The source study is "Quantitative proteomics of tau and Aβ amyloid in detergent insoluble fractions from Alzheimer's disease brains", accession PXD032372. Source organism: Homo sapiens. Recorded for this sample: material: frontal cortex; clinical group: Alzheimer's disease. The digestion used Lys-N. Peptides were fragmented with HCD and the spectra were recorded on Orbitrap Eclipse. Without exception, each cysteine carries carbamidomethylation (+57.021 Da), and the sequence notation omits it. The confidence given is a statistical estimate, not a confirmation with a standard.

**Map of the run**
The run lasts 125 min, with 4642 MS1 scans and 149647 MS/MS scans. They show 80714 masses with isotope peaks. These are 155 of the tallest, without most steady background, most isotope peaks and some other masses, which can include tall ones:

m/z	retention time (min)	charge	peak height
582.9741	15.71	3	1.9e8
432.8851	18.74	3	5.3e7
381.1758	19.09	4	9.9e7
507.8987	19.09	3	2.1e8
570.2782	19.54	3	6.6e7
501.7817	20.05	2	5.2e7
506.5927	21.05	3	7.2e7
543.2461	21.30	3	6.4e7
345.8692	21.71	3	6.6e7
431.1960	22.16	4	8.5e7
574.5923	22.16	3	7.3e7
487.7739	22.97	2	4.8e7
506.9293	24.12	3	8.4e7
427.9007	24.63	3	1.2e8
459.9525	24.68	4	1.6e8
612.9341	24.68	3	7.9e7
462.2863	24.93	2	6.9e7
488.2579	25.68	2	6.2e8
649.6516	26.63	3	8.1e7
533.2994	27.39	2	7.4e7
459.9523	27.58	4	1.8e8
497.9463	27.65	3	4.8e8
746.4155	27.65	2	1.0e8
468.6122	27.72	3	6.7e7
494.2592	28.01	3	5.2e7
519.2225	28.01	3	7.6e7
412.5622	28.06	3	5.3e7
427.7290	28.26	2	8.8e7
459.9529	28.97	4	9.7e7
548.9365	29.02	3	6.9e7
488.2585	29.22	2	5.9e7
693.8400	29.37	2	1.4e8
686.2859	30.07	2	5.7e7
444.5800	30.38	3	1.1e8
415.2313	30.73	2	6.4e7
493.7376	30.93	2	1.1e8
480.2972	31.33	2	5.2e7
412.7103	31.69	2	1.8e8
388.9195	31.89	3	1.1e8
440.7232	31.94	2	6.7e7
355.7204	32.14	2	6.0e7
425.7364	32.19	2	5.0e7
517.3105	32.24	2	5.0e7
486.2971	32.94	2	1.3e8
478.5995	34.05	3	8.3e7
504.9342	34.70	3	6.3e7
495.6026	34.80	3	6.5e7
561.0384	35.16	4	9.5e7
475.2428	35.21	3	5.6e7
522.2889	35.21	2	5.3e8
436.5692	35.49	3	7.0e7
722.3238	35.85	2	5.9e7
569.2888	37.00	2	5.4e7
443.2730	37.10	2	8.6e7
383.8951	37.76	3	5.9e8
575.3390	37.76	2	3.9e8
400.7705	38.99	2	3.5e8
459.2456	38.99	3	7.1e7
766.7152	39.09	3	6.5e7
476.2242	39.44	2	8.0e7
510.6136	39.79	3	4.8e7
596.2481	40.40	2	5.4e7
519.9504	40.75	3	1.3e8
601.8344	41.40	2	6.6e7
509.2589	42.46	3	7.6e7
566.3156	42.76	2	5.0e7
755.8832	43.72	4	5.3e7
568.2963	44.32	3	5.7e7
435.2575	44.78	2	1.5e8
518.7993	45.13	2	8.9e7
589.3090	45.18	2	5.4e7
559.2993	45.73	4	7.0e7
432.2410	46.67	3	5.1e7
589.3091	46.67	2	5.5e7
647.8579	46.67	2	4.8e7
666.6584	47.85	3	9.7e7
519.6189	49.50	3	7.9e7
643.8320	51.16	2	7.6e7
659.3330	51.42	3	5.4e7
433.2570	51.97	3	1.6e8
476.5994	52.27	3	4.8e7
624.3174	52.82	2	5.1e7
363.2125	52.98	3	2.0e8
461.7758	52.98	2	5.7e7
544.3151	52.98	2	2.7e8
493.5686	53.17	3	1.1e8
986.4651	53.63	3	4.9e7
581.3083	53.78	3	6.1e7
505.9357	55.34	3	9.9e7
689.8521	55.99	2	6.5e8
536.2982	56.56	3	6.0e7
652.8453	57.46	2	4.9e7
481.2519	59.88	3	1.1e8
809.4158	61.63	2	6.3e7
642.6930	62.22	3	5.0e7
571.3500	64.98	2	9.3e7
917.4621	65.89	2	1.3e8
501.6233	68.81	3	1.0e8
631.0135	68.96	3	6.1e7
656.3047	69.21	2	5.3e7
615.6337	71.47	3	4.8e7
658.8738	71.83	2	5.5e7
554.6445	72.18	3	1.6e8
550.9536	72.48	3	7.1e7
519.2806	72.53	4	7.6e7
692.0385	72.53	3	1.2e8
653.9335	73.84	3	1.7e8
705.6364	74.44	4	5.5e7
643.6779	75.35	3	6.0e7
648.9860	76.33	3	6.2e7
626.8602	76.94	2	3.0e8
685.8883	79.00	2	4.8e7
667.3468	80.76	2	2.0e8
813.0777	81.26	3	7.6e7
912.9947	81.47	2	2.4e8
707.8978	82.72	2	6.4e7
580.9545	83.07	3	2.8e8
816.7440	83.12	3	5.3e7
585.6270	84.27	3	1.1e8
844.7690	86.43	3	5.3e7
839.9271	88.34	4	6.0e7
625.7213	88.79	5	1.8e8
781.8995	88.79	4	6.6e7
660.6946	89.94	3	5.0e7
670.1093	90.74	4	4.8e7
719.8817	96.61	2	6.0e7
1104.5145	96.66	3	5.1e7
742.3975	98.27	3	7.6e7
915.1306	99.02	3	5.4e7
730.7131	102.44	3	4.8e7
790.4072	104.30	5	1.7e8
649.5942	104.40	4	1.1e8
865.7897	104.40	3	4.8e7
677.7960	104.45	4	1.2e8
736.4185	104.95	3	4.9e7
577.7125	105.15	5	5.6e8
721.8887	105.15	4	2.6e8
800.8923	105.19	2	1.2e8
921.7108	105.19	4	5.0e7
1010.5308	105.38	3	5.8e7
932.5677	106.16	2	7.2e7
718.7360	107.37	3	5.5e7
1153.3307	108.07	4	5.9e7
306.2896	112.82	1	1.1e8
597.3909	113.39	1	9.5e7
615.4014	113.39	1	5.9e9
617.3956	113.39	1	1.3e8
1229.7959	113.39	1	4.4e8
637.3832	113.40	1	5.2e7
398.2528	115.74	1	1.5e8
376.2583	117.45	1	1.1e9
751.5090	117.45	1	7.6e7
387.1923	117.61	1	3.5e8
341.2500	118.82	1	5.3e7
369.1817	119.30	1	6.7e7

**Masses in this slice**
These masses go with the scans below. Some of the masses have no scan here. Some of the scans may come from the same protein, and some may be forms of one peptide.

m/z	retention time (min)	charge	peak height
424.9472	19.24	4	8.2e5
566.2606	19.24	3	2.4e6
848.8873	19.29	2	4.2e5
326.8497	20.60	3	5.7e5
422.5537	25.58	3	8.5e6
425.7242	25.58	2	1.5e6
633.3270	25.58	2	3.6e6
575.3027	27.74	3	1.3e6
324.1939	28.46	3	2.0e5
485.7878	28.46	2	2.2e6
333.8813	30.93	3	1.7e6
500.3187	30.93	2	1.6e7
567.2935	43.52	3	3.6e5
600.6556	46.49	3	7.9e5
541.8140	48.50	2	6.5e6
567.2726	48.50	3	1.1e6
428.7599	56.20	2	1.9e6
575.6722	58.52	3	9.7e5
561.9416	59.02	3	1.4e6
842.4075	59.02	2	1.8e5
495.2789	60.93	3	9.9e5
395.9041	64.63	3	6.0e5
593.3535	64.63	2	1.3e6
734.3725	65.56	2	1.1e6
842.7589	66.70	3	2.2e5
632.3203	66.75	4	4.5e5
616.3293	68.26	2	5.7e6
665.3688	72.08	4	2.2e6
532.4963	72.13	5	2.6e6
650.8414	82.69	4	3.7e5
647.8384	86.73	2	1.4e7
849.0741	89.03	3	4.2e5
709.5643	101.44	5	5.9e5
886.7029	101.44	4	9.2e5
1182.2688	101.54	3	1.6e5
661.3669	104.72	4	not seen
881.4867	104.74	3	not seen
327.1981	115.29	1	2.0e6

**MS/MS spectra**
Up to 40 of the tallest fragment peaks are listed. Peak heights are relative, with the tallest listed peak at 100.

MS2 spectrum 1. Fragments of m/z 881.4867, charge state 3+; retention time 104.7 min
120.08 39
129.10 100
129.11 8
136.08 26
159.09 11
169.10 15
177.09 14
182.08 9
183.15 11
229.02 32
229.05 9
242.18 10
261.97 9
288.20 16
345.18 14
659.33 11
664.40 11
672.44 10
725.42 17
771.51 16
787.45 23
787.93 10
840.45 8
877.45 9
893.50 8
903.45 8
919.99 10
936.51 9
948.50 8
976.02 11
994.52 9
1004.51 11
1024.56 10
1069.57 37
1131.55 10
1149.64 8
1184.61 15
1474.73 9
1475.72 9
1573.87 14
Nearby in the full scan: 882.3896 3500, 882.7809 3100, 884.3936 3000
Peak labels: y2 = 177.09 | y4 = 345.18 | y7 = 659.33 | y11 = 1069.57 | y12 = 1184.61 | b2 = 242.18 | b6 = 672.44 | b7 = 771.51 | b12++ = 664.40 | b14 = 1573.87 | b14++ = 787.45 | b21++ = 1149.64 | immonium F = 120.08
Best candidate: KLFGLLVKDIEAMDPSILKGEPATG
Posterior probability: 0.90
Protein: Vesicle-fusing ATPase (NSF, P46459)

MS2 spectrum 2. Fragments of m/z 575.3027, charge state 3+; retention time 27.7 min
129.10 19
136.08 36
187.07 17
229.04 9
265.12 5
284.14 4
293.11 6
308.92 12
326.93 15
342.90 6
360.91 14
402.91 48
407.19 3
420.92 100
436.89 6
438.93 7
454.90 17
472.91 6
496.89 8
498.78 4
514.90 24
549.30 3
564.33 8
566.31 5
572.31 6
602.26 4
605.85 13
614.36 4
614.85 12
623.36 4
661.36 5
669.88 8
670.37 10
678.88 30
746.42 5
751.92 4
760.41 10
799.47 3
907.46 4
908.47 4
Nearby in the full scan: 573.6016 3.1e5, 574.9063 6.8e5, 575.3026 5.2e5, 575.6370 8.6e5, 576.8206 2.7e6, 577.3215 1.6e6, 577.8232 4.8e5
Peak labels: b5 = 572.31 | b7 = 799.47 | b11++ = 564.33 | b12++ = 614.85 | b13++ = 678.88 | b14++ = 760.41 | y2-H2O = 187.07 | b10-H2O++ = 498.78 | b12-H2O++ = 605.85 | b13-H2O++ = 669.88 | b13-NH3++ = 670.37 | immonium Y = 136.08
Best candidate: KTRADVKGGTLTQYEG
Posterior probability: 0.90
Protein: UTP--glucose-1-phosphate uridylyltransferase (UGP2, Q16851)

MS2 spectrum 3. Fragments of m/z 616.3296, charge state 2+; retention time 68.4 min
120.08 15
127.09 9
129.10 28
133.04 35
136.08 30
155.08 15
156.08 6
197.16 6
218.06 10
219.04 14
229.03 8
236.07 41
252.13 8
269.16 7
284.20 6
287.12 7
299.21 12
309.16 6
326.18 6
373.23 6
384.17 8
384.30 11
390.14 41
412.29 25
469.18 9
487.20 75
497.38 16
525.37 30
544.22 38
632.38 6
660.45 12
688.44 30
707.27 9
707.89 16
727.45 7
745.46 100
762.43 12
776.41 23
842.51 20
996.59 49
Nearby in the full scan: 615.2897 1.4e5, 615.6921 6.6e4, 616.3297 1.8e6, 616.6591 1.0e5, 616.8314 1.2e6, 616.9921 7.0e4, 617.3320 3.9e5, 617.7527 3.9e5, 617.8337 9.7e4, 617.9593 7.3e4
Peak labels: y2 = 236.07 | y4 = 390.14 | y5 = 487.20 | y6 = 544.22 | b3 = 299.21 | b4 = 412.29 | b5 = 525.37 | b6 = 688.44 | b7 = 745.46 | b7++ = 373.23 | b8 = 842.51 | b10 = 996.59 | y2-H2O = 218.06 | b7-H2O = 727.45 | a4 = 384.30 | a5 = 497.38 | GP-CO internal = 127.09 | GP internal = 155.08 | GPP internal = 252.13 | GIL internal = 284.20 | GPPG internal = 309.16 | immonium C(cam) = 133.04 | immonium Y = 136.08
Best candidate: KGILLYGPPGCG
Posterior probability: 0.99
Protein: Vesicle-fusing ATPase (NSF, P46459)

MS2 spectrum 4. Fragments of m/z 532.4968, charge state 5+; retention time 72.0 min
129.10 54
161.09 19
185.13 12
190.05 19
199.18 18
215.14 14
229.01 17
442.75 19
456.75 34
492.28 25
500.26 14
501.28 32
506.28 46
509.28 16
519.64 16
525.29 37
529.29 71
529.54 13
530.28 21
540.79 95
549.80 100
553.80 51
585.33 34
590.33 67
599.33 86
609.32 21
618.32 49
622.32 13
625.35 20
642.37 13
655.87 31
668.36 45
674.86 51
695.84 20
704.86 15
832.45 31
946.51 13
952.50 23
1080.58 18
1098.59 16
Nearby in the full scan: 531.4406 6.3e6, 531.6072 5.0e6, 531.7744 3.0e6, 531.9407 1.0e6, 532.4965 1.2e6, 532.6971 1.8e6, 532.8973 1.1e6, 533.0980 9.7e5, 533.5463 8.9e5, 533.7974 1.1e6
Peak labels: y2 = 161.09 | y11++ = 525.29 | y12++ = 553.80 | y13++ = 618.32 | y14++ = 674.86 | b8++ = 456.75 | b9++ = 506.28 | b10 = 1098.59 | b10++ = 549.80 | b11++ = 599.33 | b12++ = 655.87 | y13-H2O++ = 609.32 | b10-H2O = 1080.58 | b10-H2O++ = 540.79 | b11-H2O++ = 590.33 | AL internal = 185.13
Best candidate: KNSDRTPLVSVLLEGPPHSGKTALAA
Posterior probability: 0.90
Protein: Vesicle-fusing ATPase (NSF, P46459)

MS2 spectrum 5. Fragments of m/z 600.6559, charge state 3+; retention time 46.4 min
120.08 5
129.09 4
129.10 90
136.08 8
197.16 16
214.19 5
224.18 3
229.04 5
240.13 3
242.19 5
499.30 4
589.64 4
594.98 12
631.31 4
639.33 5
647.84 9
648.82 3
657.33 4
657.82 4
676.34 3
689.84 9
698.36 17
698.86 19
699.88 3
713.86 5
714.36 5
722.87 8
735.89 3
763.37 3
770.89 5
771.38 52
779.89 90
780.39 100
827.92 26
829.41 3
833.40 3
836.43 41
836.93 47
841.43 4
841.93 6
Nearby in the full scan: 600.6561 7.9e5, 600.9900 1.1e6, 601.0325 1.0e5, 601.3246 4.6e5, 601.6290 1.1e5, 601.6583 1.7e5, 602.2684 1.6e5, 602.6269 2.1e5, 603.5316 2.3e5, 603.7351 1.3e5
Peak labels: y4 = 499.30 | y10++ = 647.84 | y11++ = 698.36 | y12++ = 779.89 | y13++ = 836.43 | b2 = 242.19 | y10-NH3++ = 639.33 | y11-NH3++ = 689.84 | y12-H2O++ = 770.89 | y12-NH3++ = 771.38 | y13-NH3++ = 827.92 | b2-H2O = 224.18 | a2 = 214.19 | precursor-NH3+++ = 594.98 | immonium F = 120.08 | immonium Y = 136.08 | y11++ 13C = 698.86 | y12++ 13C = 780.39 | y13++ 13C = 836.93
Best candidate: KIYTFNQSRYPRIN
Posterior probability: 0.90
Protein: UTP--glucose-1-phosphate uridylyltransferase (UGP2, Q16851)

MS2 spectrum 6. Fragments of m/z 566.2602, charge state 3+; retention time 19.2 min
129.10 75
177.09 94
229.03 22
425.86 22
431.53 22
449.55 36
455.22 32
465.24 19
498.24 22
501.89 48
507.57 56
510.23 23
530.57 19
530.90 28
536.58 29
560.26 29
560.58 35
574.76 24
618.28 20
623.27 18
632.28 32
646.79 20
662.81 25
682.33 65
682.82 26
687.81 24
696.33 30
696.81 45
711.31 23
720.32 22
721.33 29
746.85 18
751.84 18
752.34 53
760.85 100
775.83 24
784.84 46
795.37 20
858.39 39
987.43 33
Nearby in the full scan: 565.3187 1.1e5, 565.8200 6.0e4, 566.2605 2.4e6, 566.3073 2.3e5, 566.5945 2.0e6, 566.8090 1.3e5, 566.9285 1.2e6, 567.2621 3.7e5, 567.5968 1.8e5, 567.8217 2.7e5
Peak labels: y2 = 177.09 | y6 = 721.33 | y7 = 858.39 | y8 = 987.43 | y11++ = 662.81 | y12++ = 720.32 | y13++ = 784.84 | b4 = 510.23 | b10++ = 646.79 | b11++ = 696.33 | b12++ = 760.85 | y12-H2O++ = 711.31 | y13-H2O++ = 775.83 | b11-NH3++ = 687.81 | b12-H2O++ = 751.84 | b12-NH3++ = 752.34 | b13-H2O++ = 795.37 | precursor-H2O+++ = 560.26 | precursor-NH3+++ = 560.58
Best candidate: KEDHSLEHRCVESA
Posterior probability: 0.99
Protein: Gamma-aminobutyric acid receptor-associated protein-like 2 (GABARAPL2, P60520)

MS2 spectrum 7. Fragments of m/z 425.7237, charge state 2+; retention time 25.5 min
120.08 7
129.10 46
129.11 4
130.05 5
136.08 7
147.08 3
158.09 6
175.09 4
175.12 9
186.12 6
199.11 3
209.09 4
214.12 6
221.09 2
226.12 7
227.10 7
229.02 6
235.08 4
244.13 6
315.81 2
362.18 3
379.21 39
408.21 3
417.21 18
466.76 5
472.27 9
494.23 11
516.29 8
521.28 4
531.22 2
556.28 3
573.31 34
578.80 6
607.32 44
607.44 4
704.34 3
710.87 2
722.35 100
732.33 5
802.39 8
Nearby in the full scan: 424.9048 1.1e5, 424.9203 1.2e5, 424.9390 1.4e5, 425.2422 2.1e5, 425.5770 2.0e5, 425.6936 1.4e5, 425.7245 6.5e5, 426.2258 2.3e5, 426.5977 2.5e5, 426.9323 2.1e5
Peak labels: y1 = 175.12 | y3 = 379.21 | y4 = 494.23 | y5 = 607.32 | y6 = 722.35 | b2 = 244.13 | y1-NH3 = 158.09 | y3-NH3 = 362.18 | y6-H2O = 704.34 | b2-H2O = 226.12 | b2-NH3 = 227.10 | precursor-NH3++ = 417.21 | immonium F = 120.08 | immonium R = 129.11
Best candidate: KDLDGFR
Posterior probability: 0.99
Protein: UTP--glucose-1-phosphate uridylyltransferase (UGP2, Q16851)

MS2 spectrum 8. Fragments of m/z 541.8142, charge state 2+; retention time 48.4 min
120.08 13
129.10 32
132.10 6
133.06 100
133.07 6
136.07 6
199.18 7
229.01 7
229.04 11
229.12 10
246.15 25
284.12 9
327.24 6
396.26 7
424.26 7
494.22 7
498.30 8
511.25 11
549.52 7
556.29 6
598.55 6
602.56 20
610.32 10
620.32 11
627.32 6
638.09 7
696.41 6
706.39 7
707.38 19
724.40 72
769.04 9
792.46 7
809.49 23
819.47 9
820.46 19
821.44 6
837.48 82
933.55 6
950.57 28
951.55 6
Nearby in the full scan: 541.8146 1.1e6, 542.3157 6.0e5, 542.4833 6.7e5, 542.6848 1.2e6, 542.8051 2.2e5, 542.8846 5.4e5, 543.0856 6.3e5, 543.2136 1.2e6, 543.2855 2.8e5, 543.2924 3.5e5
Peak labels: y1 = 133.06 | y2 = 246.15 | b3 = 327.24 | b5 = 498.30 | b7 = 724.40 | b8 = 837.48 | b9 = 950.57 | y2-NH3 = 229.12 | b4-NH3 = 424.26 | b7-H2O = 706.39 | b7-NH3 = 707.38 | b8-H2O = 819.47 | b8-NH3 = 820.46 | b9-NH3 = 933.55 | a7 = 696.41 | a8 = 809.49 | GPE internal = 284.12
Best candidate: KVVNGPEILN
Posterior probability: 0.99
Protein: Vesicle-fusing ATPase (NSF, P46459)

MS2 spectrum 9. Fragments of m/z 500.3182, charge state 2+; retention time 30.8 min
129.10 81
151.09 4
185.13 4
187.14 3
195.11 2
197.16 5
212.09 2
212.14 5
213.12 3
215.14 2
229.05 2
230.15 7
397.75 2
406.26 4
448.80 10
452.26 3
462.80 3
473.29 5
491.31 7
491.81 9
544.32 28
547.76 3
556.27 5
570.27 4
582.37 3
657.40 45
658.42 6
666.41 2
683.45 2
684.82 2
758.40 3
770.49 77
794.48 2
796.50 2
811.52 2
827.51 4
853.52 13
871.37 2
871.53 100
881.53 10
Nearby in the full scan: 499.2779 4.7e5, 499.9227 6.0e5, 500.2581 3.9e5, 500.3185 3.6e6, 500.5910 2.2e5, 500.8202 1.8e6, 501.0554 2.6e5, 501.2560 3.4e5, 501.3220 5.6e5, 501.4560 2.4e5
Peak labels: y4 = 473.29 | y5 = 544.32 | y6 = 657.40 | y7 = 770.49 | y8 = 871.53 | b2 = 230.15 | b6 = 683.45 | b7 = 811.52 | b7++ = 406.26 | b8++ = 462.80 | y8-H2O = 853.52 | b2-H2O = 212.14 | b2-NH3 = 213.12 | b7-NH3 = 794.48 | b7-NH3++ = 397.75 | precursor-H2O++ = 491.31 | precursor-NH3++ = 491.81 | LA internal = 185.13 | TL-CO internal = 187.14 | TL internal = 215.14
Best candidate: KTLLARQIG
Posterior probability: 0.99
Protein: Vesicle-fusing ATPase (NSF, P46459)

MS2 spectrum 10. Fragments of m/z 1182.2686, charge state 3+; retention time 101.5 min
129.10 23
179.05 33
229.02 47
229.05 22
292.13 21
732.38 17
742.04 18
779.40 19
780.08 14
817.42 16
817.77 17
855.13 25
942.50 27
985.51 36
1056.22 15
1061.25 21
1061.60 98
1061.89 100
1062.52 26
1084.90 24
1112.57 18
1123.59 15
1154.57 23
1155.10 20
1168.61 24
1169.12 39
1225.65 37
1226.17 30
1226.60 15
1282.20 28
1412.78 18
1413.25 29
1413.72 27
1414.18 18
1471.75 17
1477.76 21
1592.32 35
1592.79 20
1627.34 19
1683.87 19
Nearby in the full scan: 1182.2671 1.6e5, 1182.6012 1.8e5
Peak labels: y1 = 179.05 | y2 = 292.13 | b20++ = 1112.57 | b21++ = 1169.12 | b22++ = 1225.65 | b23++ = 1282.20 | b25++ = 1413.25 | b26++ = 1477.76 | b29++ = 1627.34 | b30++ = 1683.87
Best candidate: KLFADAEEEQRRLGAN[Deamidated]SGLHIIIFDEIDAIC
Posterior probability: 0.60
Alternative assignments: KLFADAEEEQ[Deamidated]RRLGANSGLHIIIFDEIDAIC (0.15); another sequence or form (0.25)
The site of the modification is ambiguous.
Protein: Vesicle-fusing ATPase (NSF, P46459), if the peptide is right

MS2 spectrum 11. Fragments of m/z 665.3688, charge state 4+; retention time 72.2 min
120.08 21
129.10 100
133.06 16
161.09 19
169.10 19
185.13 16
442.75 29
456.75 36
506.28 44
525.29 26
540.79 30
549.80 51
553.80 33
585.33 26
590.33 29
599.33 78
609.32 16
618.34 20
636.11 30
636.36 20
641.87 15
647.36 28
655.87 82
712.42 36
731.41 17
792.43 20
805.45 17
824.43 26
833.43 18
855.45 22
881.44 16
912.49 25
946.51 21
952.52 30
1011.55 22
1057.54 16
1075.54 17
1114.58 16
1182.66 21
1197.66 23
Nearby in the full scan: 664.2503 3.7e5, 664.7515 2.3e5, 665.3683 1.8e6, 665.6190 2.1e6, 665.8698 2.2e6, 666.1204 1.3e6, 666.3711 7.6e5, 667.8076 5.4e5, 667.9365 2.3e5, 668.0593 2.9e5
Same neutral mass as scan 4, in a different charge state and at about the same time. The peaks in common include that scan's b8++, b9++, b10++, b11++, b12++, y2, y11++ and y12++.
Peak labels: y2 = 161.09 | y9 = 855.45 | y10 = 952.52 | y11++ = 525.29 | y12++ = 553.80 | y15++ = 731.41 | b8 = 912.49 | b8++ = 456.75 | b9 = 1011.55 | b9++ = 506.28 | b10++ = 549.80 | b11 = 1197.66 | b11++ = 599.33 | b12++ = 655.87 | b13++ = 712.42 | b15++ = 805.45 | y13-H2O++ = 609.32 | b10-H2O++ = 540.79 | b11-H2O++ = 590.33 | b12-NH3++ = 647.36 | AL internal = 185.13
Best candidate: KNSDRTPLVSVLLEGPPHSGKTALAA
Posterior probability: 0.90
Protein: Vesicle-fusing ATPase (NSF, P46459)

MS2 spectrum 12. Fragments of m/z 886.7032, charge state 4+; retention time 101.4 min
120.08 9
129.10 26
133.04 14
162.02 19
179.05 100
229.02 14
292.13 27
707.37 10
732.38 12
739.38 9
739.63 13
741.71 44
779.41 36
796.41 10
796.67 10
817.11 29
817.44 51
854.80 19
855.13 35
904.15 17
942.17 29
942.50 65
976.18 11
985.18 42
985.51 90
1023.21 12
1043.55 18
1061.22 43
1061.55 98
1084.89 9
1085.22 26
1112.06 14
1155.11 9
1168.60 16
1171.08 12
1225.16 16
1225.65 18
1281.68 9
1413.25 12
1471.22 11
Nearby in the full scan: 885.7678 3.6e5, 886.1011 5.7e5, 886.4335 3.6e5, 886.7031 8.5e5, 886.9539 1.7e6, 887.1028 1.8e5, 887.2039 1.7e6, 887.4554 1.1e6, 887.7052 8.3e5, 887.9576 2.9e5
Peak labels: y1 = 179.05 | y2 = 292.13 | b19++ = 1043.55 | b20++ = 1112.06 | b20+++ = 741.71 | b21++ = 1168.60 | b21+++ = 779.41 | b22++ = 1225.16 | b22+++ = 817.11 | b23++ = 1281.68 | b23+++ = 854.80 | b25+++ = 942.17 | b26+++ = 985.18 | b28+++ = 1061.22 | b29+++ = 1084.89 | immonium F = 120.08 | immonium C(cam) = 133.04 | b23+++ 13C = 855.13 | b25+++ 13C = 942.50 | b26+++ 13C = 985.51 | b28+++ 13C = 1061.55 | b29+++ 13C = 1085.22
Best candidate: KLFADAEEEQRRLGANSGLHIIIFDEIDAIC
Posterior probability: 0.90
Protein: Vesicle-fusing ATPase (NSF, P46459)

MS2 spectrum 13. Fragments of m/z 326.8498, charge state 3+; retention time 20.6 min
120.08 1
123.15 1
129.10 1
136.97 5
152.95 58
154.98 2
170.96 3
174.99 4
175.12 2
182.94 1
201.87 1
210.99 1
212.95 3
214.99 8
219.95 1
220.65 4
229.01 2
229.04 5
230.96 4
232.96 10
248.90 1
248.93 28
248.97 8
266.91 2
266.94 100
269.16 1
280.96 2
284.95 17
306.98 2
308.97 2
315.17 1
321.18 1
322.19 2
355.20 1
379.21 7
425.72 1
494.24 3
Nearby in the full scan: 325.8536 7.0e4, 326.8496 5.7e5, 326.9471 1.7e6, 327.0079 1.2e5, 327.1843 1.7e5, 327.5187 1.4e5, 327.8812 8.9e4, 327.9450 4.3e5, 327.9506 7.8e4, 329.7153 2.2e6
Against scan 7, this peptide measures about 128.09 Da heavier. The peaks in common include scan 7's y1, y3 and y4.
Peak labels: y1 = 175.12 | y2 = 322.19 | y3 = 379.21 | y4 = 494.24 | y7++ = 425.72 | b2++ = 129.10 | b3-NH3 = 355.20 | precursor-NH3+++ = 321.18 | immonium F = 120.08
Best candidate: KKDLDGFR
Posterior probability: 0.90
Protein: UTP--glucose-1-phosphate uridylyltransferase (UGP2, Q16851)

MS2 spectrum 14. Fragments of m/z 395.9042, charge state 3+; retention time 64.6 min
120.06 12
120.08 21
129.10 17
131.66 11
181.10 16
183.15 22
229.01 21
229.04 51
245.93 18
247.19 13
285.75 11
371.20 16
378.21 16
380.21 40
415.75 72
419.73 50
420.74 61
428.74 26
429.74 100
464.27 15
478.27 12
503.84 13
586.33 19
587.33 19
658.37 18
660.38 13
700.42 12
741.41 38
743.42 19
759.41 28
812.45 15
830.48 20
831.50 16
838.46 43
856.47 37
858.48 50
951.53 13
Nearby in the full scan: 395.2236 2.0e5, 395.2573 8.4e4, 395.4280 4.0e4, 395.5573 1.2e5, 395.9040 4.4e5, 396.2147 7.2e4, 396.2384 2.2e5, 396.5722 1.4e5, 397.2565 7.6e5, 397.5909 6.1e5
Peak labels: b5 = 658.37 | b6 = 759.41 | b6++ = 380.21 | b7 = 858.48 | b7++ = 429.74 | b8++ = 478.27 | b6-H2O = 741.41 | b6-H2O++ = 371.20 | b7-H2O++ = 420.74 | immonium F = 120.08
Best candidate: KREFPTVPLV
Posterior probability: 0.85
Alternative assignments: another sequence or form (0.15)
Protein: UTP--glucose-1-phosphate uridylyltransferase (UGP2, Q16851)

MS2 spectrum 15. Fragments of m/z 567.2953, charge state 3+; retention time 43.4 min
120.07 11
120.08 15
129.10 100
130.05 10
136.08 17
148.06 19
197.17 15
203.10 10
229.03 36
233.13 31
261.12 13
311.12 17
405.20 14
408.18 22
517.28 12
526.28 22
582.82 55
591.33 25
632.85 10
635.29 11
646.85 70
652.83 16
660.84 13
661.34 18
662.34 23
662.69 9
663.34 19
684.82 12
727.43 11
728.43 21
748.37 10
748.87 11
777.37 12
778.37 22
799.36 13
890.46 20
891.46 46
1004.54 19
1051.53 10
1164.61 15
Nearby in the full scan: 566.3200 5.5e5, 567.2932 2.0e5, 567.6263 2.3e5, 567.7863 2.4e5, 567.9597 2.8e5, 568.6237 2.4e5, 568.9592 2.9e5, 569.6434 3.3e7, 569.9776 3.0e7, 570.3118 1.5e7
Peak labels: y1 = 148.06 | y2 = 311.12 | y3 = 408.18 | b9++ = 526.28 | b10++ = 582.82 | b11++ = 646.85 | y1-H2O = 130.05 | y13-H2O++ = 777.37 | b9-H2O++ = 517.28 | immonium Y = 136.08
Best candidate: KIQRPPEDSIQPYE
Posterior probability: 0.90
Protein: UTP--glucose-1-phosphate uridylyltransferase (UGP2, Q16851)

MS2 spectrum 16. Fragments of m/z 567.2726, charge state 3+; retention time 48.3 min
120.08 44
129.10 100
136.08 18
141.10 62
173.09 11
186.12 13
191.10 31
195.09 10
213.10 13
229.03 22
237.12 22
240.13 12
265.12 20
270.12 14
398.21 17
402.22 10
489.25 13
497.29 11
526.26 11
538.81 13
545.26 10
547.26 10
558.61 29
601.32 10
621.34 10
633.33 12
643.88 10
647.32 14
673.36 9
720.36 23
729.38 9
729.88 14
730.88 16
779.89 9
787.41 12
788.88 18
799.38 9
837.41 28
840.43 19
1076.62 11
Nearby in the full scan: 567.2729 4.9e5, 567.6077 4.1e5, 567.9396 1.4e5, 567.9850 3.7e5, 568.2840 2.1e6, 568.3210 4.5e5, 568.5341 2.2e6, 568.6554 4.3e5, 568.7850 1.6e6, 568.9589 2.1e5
Peak labels: y2 = 191.10 | b3 = 402.22 | b4 = 489.25 | b11++ = 647.32 | y2-H2O = 173.09 | immonium F = 120.08
Best candidate: KICSPDKM[Oxidation]IGFSETA
Posterior probability: 0.90
Protein: Vesicle-fusing ATPase (NSF, P46459)

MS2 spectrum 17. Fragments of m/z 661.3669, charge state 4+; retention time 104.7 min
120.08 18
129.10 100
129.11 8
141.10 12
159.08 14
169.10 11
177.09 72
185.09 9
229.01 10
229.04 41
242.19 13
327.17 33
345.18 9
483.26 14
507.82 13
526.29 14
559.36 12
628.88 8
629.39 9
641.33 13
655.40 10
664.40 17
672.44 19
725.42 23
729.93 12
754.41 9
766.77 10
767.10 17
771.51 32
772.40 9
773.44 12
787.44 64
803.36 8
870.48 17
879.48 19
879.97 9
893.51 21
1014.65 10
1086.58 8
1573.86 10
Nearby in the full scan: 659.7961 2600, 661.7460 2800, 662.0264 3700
The same neutral mass as scan 1, in a different charge state and at about the same time. Shared peaks include scan 1's b2, b6, b7, b12++, b14, b14++, y2 and y4.
Peak labels: y2 = 177.09 | y4 = 345.18 | b2 = 242.19 | b5 = 559.36 | b6 = 672.44 | b7 = 771.51 | b9 = 1014.65 | b9++ = 507.82 | b11++ = 628.88 | b12++ = 664.40 | b13++ = 729.93 | b14 = 1573.86 | b14++ = 787.44 | b16++ = 879.48 | b21+++ = 766.77 | y2-H2O = 159.08 | y4-H2O = 327.17 | y7-H2O = 641.33 | y8-H2O = 754.41 | y11-H2O++ = 526.29 | b12-H2O++ = 655.40 | b16-H2O++ = 870.48 | PA-CO internal = 141.10 | PA internal = 169.10 | PS internal = 185.09 | immonium F = 120.08 | b21+++ 13C = 767.10
Best candidate: KLFGLLVKDIEAMDPSILKGEPATG
Posterior probability: 0.99
Protein: Vesicle-fusing ATPase (NSF, P46459)

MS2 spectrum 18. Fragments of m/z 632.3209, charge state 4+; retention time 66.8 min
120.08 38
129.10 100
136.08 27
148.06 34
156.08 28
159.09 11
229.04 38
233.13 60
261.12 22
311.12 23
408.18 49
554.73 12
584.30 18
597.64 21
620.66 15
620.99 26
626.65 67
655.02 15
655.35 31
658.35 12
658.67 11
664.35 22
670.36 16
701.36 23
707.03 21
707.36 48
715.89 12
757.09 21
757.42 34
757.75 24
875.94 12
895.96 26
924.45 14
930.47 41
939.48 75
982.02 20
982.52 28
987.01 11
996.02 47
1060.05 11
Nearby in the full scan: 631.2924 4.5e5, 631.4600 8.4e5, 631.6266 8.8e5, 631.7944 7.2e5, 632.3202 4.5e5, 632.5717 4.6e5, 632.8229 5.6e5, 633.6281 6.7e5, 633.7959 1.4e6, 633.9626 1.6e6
Against scan 15, the neutral mass is about 826.39 Da heavier. Recurring here: that scan's y1, y2 and y3. Moved by the same mass, divided by the ion's charge: scan 15's b9++ to 939.48 (b17++ here), b10++ to 996.02 (b18++ here), b11++ to 1060.05 (b19++ here).
Peak labels: y1 = 148.06 | y2 = 311.12 | y3 = 408.18 | b6 = 584.30 | b16++ = 895.96 | b16+++ = 597.64 | b17++ = 939.48 | b17+++ = 626.65 | b18++ = 996.02 | b18+++ = 664.35 | b19++ = 1060.05 | b19+++ = 707.03 | b17-H2O++ = 930.47 | b18-H2O++ = 987.01 | PY-CO internal = 233.13 | PY internal = 261.12 | immonium Y = 136.08 | immonium W = 159.09 | b19+++ 13C = 707.36
Best candidate: KGPSVDWGKIQRPPEDSIQPYE
Posterior probability: 0.90
Protein: UTP--glucose-1-phosphate uridylyltransferase (UGP2, Q16851)

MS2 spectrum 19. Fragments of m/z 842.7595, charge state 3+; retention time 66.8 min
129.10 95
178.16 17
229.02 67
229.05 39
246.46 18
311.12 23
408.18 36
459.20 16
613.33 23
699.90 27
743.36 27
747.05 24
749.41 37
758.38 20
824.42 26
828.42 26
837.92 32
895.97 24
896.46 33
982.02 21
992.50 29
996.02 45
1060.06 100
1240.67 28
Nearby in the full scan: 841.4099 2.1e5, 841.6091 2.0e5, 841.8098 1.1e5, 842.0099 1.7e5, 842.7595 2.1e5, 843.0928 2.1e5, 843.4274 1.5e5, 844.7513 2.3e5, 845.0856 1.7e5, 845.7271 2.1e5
The same neutral mass as scan 18, in a different charge state and at about the same time. Recurring here: scan 18's b16++, b18++, b19++, y2 and y3.
Peak labels: y2 = 311.12 | y3 = 408.18 | b16++ = 895.97 | b18++ = 996.02 | b19++ = 1060.06 | b16++ 13C = 896.46
Best candidate: KGPSVDWGKIQRPPEDSIQPYE
Posterior probability: 0.60
Alternative assignments: another sequence or form (0.40)
Protein: UTP--glucose-1-phosphate uridylyltransferase (UGP2, Q16851), if the peptide is right

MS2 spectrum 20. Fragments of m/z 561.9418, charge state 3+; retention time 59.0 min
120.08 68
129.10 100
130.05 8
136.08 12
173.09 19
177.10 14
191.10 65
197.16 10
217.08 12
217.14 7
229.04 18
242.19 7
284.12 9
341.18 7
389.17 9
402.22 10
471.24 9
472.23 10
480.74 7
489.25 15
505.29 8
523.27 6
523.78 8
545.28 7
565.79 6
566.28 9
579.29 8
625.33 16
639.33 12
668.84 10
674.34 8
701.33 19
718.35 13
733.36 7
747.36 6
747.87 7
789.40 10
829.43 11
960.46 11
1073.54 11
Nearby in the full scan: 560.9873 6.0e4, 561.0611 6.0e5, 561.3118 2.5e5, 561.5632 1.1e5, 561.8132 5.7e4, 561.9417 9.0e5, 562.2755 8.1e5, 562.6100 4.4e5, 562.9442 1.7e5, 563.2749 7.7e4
Compared with scan 16, the neutral mass is about 15.99 Da lighter. Shared peaks include that scan's b3, b4 and y2. Shifted by that mass, divided by the ion's charge: scan 16's b11++ to 639.33.
Peak labels: y2 = 191.10 | b2 = 242.19 | b3 = 402.22 | b4 = 489.25 | b6 = 701.33 | b7 = 829.43 | b8 = 960.46 | b8++ = 480.74 | b9 = 1073.54 | b10++ = 565.79 | b11++ = 639.33 | b13++ = 747.36 | y2-H2O = 173.09 | y4-H2O = 389.17 | b4-H2O = 471.24 | b4-NH3 = 472.23 | SE internal = 217.08 | immonium F = 120.08
Best candidate: KICSPDKMIGFSETA
Posterior probability: 0.99
Protein: Vesicle-fusing ATPase (NSF, P46459)

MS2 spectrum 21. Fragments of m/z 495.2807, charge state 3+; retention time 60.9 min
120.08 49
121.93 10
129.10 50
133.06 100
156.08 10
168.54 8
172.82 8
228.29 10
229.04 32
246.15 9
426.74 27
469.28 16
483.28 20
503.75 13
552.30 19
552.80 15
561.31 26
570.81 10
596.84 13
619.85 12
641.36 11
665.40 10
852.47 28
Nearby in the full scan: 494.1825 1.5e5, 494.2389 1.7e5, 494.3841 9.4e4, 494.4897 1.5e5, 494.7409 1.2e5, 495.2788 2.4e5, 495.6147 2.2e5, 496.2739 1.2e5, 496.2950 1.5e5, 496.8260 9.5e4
Peak labels: y1 = 133.06 | y2 = 246.15 | b8 = 852.47 | b8++ = 426.74 | b9++ = 483.28 | b12++ = 619.85 | b11-H2O++ = 561.31
Best candidate: KARGLPDNISSVLN
Posterior probability: 0.90
Protein: UTP--glucose-1-phosphate uridylyltransferase (UGP2, Q16851)

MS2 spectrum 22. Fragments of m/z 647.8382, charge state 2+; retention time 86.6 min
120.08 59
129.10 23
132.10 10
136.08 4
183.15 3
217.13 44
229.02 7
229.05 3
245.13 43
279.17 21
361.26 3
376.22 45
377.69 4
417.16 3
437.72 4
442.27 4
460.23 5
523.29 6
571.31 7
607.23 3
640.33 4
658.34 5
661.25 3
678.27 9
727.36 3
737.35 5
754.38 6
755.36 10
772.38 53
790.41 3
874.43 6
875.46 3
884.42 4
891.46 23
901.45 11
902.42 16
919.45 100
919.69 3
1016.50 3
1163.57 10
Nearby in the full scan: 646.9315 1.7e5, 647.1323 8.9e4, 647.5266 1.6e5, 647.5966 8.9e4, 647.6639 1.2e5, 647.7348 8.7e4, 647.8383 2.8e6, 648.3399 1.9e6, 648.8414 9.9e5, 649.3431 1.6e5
Peak labels: y1 = 132.10 | y2 = 279.17 | y3 = 376.22 | y4 = 523.29 | b4 = 442.27 | b5 = 571.31 | b6 = 658.34 | b7 = 772.38 | b8 = 919.45 | b8++ = 460.23 | b9 = 1016.50 | b10 = 1163.57 | b6-H2O = 640.33 | b7-H2O = 754.38 | b7-NH3 = 755.36 | b7-H2O++ = 377.69 | b8-NH3 = 902.42 | a8 = 891.46 | FP-CO internal = 217.13 | FP internal = 245.13 | AEES internal = 417.16 | immonium F = 120.08
Best candidate: KIAEESNFPFI
Posterior probability: 0.99
Protein: Vesicle-fusing ATPase (NSF, P46459)

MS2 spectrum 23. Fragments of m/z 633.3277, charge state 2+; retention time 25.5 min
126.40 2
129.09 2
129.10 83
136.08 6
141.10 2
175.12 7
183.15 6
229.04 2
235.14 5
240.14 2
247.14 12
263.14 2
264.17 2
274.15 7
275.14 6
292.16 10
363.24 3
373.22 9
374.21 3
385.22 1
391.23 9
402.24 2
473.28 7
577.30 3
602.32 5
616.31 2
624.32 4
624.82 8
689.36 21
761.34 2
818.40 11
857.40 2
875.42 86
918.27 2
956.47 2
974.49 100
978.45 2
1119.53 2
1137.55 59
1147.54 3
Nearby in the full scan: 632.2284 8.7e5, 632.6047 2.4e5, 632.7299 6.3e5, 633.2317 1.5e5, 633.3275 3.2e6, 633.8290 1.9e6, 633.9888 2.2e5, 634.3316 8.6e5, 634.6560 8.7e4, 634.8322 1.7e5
Peak labels: y1 = 175.12 | y3 = 402.24 | y4 = 473.28 | y5 = 602.32 | y6 = 689.36 | y7 = 818.40 | y8 = 875.42 | y9 = 974.49 | y10 = 1137.55 | b2 = 292.16 | b3 = 391.23 | b5 = 577.30 | b9 = 978.45 | y3-NH3 = 385.22 | y8-H2O = 857.40 | y9-H2O = 956.47 | y10-H2O = 1119.53 | b2-H2O = 274.15 | b2-NH3 = 275.14 | b3-H2O = 373.22 | b3-NH3 = 374.21 | a2 = 264.17 | a3 = 363.24 | precursor-H2O++ = 624.32 | YV-CO internal = 235.14 | YV internal = 263.14 | immonium Y = 136.08
Best candidate: KYVGESEANIR
Posterior probability: 0.99
Protein: Vesicle-fusing ATPase (NSF, P46459)

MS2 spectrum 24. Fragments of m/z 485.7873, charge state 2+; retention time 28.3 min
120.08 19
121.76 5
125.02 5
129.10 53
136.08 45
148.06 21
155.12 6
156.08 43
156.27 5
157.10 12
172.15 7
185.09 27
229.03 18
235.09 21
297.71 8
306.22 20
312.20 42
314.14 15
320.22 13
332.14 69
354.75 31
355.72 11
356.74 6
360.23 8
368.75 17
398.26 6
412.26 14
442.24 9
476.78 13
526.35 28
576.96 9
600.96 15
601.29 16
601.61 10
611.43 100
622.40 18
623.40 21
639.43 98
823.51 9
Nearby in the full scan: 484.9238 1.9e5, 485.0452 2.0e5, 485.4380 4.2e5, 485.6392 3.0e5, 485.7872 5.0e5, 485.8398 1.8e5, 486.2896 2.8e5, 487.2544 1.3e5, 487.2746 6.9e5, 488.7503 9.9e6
Peak labels: y1 = 148.06 | y2 = 235.09 | y3 = 332.14 | b4 = 526.35 | b5 = 639.43 | b5++ = 320.22 | b6++ = 368.75 | b7 = 823.51 | b7++ = 412.26 | b5-NH3 = 622.40 | b6-NH3++ = 360.23 | a5 = 611.43 | precursor-H2O++ = 476.78
Best candidate: KRIQLPSE
Posterior probability: 0.99
Protein: Gamma-aminobutyric acid receptor-associated protein-like 2 (GABARAPL2, P60520)

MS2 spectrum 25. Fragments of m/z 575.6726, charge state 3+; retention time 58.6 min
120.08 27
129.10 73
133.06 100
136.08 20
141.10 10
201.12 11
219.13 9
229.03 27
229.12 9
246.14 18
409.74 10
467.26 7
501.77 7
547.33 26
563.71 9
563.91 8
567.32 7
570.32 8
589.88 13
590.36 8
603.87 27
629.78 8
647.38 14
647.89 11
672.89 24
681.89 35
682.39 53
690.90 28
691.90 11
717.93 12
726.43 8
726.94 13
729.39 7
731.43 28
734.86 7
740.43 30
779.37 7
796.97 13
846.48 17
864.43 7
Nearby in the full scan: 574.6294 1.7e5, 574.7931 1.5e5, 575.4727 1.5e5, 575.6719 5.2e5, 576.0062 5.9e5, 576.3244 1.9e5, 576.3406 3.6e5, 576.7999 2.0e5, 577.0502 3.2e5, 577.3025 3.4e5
Against scan 21, the neutral mass is about 241.18 Da heavier. The peaks in common include scan 21's y1 and y2. Shifted by that mass, divided by the ion's charge: that scan's b8++ to 547.33 (b10++ here), b9++ to 603.87 (b11++ here), b12++ to 740.43 (b14++ here).
Peak labels: y1 = 133.06 | y2 = 246.14 | b10++ = 547.33 | b11++ = 603.87 | b12++ = 647.38 | b13++ = 690.90 | b14++ = 740.43 | b15++ = 796.97 | y2-NH3 = 229.12 | b13-H2O++ = 681.89 | b13-NH3++ = 682.39 | b14-H2O++ = 731.43 | IS internal = 201.12
Best candidate: KIKARGLPDNISSVLN
Posterior probability: 0.90
Protein: UTP--glucose-1-phosphate uridylyltransferase (UGP2, Q16851)

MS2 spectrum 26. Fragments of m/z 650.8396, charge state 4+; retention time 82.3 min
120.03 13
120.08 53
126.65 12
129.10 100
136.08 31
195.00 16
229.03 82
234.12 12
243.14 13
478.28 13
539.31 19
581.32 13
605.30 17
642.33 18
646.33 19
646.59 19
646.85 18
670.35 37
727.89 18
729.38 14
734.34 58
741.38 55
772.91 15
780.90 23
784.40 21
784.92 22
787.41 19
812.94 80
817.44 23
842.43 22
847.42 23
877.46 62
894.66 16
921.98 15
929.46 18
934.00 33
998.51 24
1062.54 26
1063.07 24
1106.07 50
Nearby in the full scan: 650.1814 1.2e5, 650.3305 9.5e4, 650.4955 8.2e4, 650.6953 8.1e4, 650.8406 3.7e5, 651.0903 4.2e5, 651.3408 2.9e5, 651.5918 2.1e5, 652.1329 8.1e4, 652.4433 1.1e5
Peak labels: y4 = 539.31 | y5 = 670.35 | y6 = 741.38 | y7 = 842.43 | y8 = 929.46 | y13++ = 727.89 | y15++ = 812.94 | y16++ = 877.46 | y17++ = 934.00 | y18++ = 998.51 | y20++ = 1062.54 | y21++ = 1106.07 | b6 = 605.30 | b7 = 734.34 | b8 = 847.42 | b18-NH3++ = 921.98 | precursor-H2O++++ = 646.33 | precursor-NH3++++ = 646.59 | immonium F = 120.08
Best candidate: KNFSGAELEGLVRAAQSTAMNRHI
Posterior probability: 0.99
Protein: Vesicle-fusing ATPase (NSF, P46459)

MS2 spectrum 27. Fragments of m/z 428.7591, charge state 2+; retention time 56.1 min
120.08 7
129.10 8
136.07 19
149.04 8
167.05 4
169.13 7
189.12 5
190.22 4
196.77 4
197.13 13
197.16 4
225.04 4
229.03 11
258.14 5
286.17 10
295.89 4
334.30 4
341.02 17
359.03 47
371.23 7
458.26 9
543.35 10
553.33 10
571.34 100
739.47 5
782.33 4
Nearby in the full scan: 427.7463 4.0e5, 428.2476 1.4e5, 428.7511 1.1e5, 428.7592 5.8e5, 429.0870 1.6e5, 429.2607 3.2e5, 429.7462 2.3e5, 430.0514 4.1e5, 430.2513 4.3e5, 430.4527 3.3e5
Peak labels: y2 = 189.12 | y3 = 286.17 | b2 = 258.14 | b4 = 458.26 | b5 = 571.34 | b5-H2O = 553.33 | a5 = 543.35 | PV-CO internal = 169.13 | PV internal = 197.13
Best candidate: KESLLPVA
Posterior probability: 0.90
Protein: UTP--glucose-1-phosphate uridylyltransferase (UGP2, Q16851)

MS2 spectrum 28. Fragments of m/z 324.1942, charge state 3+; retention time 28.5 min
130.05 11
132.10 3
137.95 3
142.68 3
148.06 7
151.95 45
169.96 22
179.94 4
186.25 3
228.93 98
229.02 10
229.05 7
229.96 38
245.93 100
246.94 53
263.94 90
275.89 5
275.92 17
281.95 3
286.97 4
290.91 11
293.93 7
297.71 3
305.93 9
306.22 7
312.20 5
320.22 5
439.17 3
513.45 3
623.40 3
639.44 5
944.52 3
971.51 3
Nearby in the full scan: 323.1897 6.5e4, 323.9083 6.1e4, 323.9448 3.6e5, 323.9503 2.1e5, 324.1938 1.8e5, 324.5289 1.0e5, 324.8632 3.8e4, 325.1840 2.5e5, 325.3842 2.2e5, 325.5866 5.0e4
The same neutral mass as scan 24, at another charge and at about the same time. Recurring here: scan 24's b5, b5++ and y1.
Peak labels: y1 = 148.06 | b5 = 639.44 | b5++ = 320.22 | y1-H2O = 130.05
Best candidate: KRIQLPSE
Posterior probability: 0.80
Alternative assignments: another sequence or form (0.20)
Protein: Gamma-aminobutyric acid receptor-associated protein-like 2 (GABARAPL2, P60520), if the peptide is right

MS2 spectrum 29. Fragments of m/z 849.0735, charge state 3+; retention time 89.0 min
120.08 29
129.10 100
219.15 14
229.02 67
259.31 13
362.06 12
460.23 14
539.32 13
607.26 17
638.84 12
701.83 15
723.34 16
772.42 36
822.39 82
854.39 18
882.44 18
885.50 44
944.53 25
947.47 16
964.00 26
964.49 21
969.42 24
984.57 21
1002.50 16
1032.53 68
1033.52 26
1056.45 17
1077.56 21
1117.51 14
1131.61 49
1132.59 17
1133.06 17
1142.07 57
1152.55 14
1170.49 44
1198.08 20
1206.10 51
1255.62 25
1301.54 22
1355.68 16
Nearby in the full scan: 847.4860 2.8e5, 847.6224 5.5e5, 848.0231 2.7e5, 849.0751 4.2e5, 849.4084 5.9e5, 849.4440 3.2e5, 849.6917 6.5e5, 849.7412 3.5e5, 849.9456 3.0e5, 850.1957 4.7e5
Peak labels: y5 = 607.26 | y8 = 969.42 | y9 = 1056.45 | y10 = 1170.49 | y11 = 1301.54 | b6 = 723.34 | b7 = 822.39 | b8++ = 460.23 | b9 = 1032.53 | b10 = 1131.61 | y1-H2O = 129.10 | immonium F = 120.08
Best candidate: KTYNTDVPLVLMNSFNTDEDTK
Posterior probability: 0.90
Protein: UTP--glucose-1-phosphate uridylyltransferase (UGP2, Q16851)

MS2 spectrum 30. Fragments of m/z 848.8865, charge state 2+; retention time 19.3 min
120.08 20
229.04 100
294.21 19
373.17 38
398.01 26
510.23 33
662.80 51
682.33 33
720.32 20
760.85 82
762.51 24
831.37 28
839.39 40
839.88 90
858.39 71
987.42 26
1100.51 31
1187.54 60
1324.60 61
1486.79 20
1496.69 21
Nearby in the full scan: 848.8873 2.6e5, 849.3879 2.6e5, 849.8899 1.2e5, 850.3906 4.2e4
The same neutral mass as scan 6, at another charge and at about the same time. Recurring here: that scan's b4, b12++, y7, y8, y11++ and y12++.
Peak labels: y7 = 858.39 | y8 = 987.42 | y9 = 1100.51 | y10 = 1187.54 | y11 = 1324.60 | y11++ = 662.80 | y12++ = 720.32 | b3 = 373.17 | b4 = 510.23 | b7 = 839.39 | b12++ = 760.85 | precursor-H2O++ = 839.88
Best candidate: KEDHSLEHRCVESA
Posterior probability: 0.99
Protein: Gamma-aminobutyric acid receptor-associated protein-like 2 (GABARAPL2, P60520)

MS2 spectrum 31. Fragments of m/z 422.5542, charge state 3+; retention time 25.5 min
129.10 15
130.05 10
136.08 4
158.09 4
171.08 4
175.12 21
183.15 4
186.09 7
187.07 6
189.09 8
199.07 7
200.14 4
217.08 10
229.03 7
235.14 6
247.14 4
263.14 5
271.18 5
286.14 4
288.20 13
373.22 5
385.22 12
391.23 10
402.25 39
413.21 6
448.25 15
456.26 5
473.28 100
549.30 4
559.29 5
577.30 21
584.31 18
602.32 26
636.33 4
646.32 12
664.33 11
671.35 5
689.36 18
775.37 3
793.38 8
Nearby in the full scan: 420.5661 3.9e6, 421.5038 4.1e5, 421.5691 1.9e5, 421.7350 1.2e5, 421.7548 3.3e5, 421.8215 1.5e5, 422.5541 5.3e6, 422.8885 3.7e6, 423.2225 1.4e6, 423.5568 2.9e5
The same neutral mass as scan 23, at another charge and at about the same time. The peaks in common include that scan's b3, b5, y1, y3, y4, y5 and y6.
Peak labels: y1 = 175.12 | y2 = 288.20 | y3 = 402.25 | y4 = 473.28 | y5 = 602.32 | y6 = 689.36 | b3 = 391.23 | b4 = 448.25 | b5 = 577.30 | b6 = 664.33 | b7 = 793.38 | y1-NH3 = 158.09 | y2-NH3 = 271.18 | y3-NH3 = 385.22 | y4-NH3 = 456.26 | y5-H2O = 584.31 | y6-H2O = 671.35 | b3-H2O = 373.22 | b5-H2O = 559.29 | b6-H2O = 646.32 | b7-H2O = 775.37 | a5 = 549.30 | a6 = 636.33 | AN internal = 186.09 | GE internal = 187.07 | ES-CO internal = 189.09 | ES-H2O internal = 199.07 | ES internal = 217.08 | YV-CO internal = 235.14 | YV internal = 263.14 | VGE internal = 286.14 | immonium Y = 136.08
Best candidate: KYVGESEANIR
Posterior probability: 0.99
Protein: Vesicle-fusing ATPase (NSF, P46459)

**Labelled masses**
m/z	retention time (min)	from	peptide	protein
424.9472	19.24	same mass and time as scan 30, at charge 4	KEDHSLEHRCVESA	GABARAPL2
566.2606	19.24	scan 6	KEDHSLEHRCVESA	GABARAPL2
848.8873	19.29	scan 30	KEDHSLEHRCVESA	GABARAPL2
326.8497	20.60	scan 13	KKDLDGFR	UGP2
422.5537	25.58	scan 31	KYVGESEANIR	NSF
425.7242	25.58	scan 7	KDLDGFR	UGP2
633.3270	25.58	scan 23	KYVGESEANIR	NSF
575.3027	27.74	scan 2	KTRADVKGGTLTQYEG	UGP2
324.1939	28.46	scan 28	KRIQLPSE (uncertain)	GABARAPL2, if the peptide is right
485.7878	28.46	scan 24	KRIQLPSE	GABARAPL2
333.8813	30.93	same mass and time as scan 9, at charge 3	KTLLARQIG	NSF
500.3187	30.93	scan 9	KTLLARQIG	NSF
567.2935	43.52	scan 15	KIQRPPEDSIQPYE	UGP2
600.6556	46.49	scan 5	KIYTFNQSRYPRIN	UGP2
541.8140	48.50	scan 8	KVVNGPEILN	NSF
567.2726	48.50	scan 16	KICSPDKM[Oxidation]IGFSETA	NSF
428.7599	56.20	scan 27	KESLLPVA	UGP2
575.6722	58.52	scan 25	KIKARGLPDNISSVLN	UGP2
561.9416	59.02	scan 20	KICSPDKMIGFSETA	NSF
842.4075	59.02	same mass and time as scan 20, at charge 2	KICSPDKMIGFSETA	NSF
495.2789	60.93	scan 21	KARGLPDNISSVLN	UGP2
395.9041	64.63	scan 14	KREFPTVPLV	UGP2
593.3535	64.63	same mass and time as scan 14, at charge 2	KREFPTVPLV	UGP2
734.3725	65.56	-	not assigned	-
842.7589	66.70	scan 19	KGPSVDWGKIQRPPEDSIQPYE (uncertain)	UGP2, if the peptide is right
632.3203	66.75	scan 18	KGPSVDWGKIQRPPEDSIQPYE	UGP2
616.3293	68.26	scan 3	KGILLYGPPGCG	NSF
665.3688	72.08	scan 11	KNSDRTPLVSVLLEGPPHSGKTALAA	NSF
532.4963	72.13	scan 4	KNSDRTPLVSVLLEGPPHSGKTALAA	NSF
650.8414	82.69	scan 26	KNFSGAELEGLVRAAQSTAMNRHI	NSF
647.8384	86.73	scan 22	KIAEESNFPFI	NSF
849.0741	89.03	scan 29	KTYNTDVPLVLMNSFNTDEDTK	UGP2
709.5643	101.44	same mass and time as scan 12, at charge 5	KLFADAEEEQRRLGANSGLHIIIFDEIDAIC	NSF
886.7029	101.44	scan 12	KLFADAEEEQRRLGANSGLHIIIFDEIDAIC	NSF
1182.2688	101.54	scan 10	KLFADAEEEQRRLGAN[Deamidated]SGLHIIIFDEIDAIC (uncertain)	NSF, if the peptide is right
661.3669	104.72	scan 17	KLFGLLVKDIEAMDPSILKGEPATG	NSF
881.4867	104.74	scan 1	KLFGLLVKDIEAMDPSILKGEPATG	NSF
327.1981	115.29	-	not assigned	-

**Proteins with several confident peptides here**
- Scans 1, 3, 4, 8, 9, 11, 12, 16, 17, 20, 22, 23, 26 and 31: 10 peptides of Vesicle-fusing ATPase (NSF, P46459). These scans cover residues 143-167, 254-274, 283-334, 434-457 and 529-580 of its 744 residues. Scan 10 may belong here too.
- Scans 2, 5, 7, 13, 14, 15, 18, 21, 25, 27 and 29: 11 peptides of UTP--glucose-1-phosphate uridylyltransferase (UGP2, Q16851). These scans cover residues 52-59, 69-106, 151-172, 184-205, 285-300 and 421-430 of its 508 residues. Scan 19 may belong here too.
- Scans 6, 24 and 30: 2 peptides of Gamma-aminobutyric acid receptor-associated protein-like 2 (GABARAPL2, P60520). These scans cover residues 6-19 and 66-73 of its 117 residues. Scan 28 may belong here too.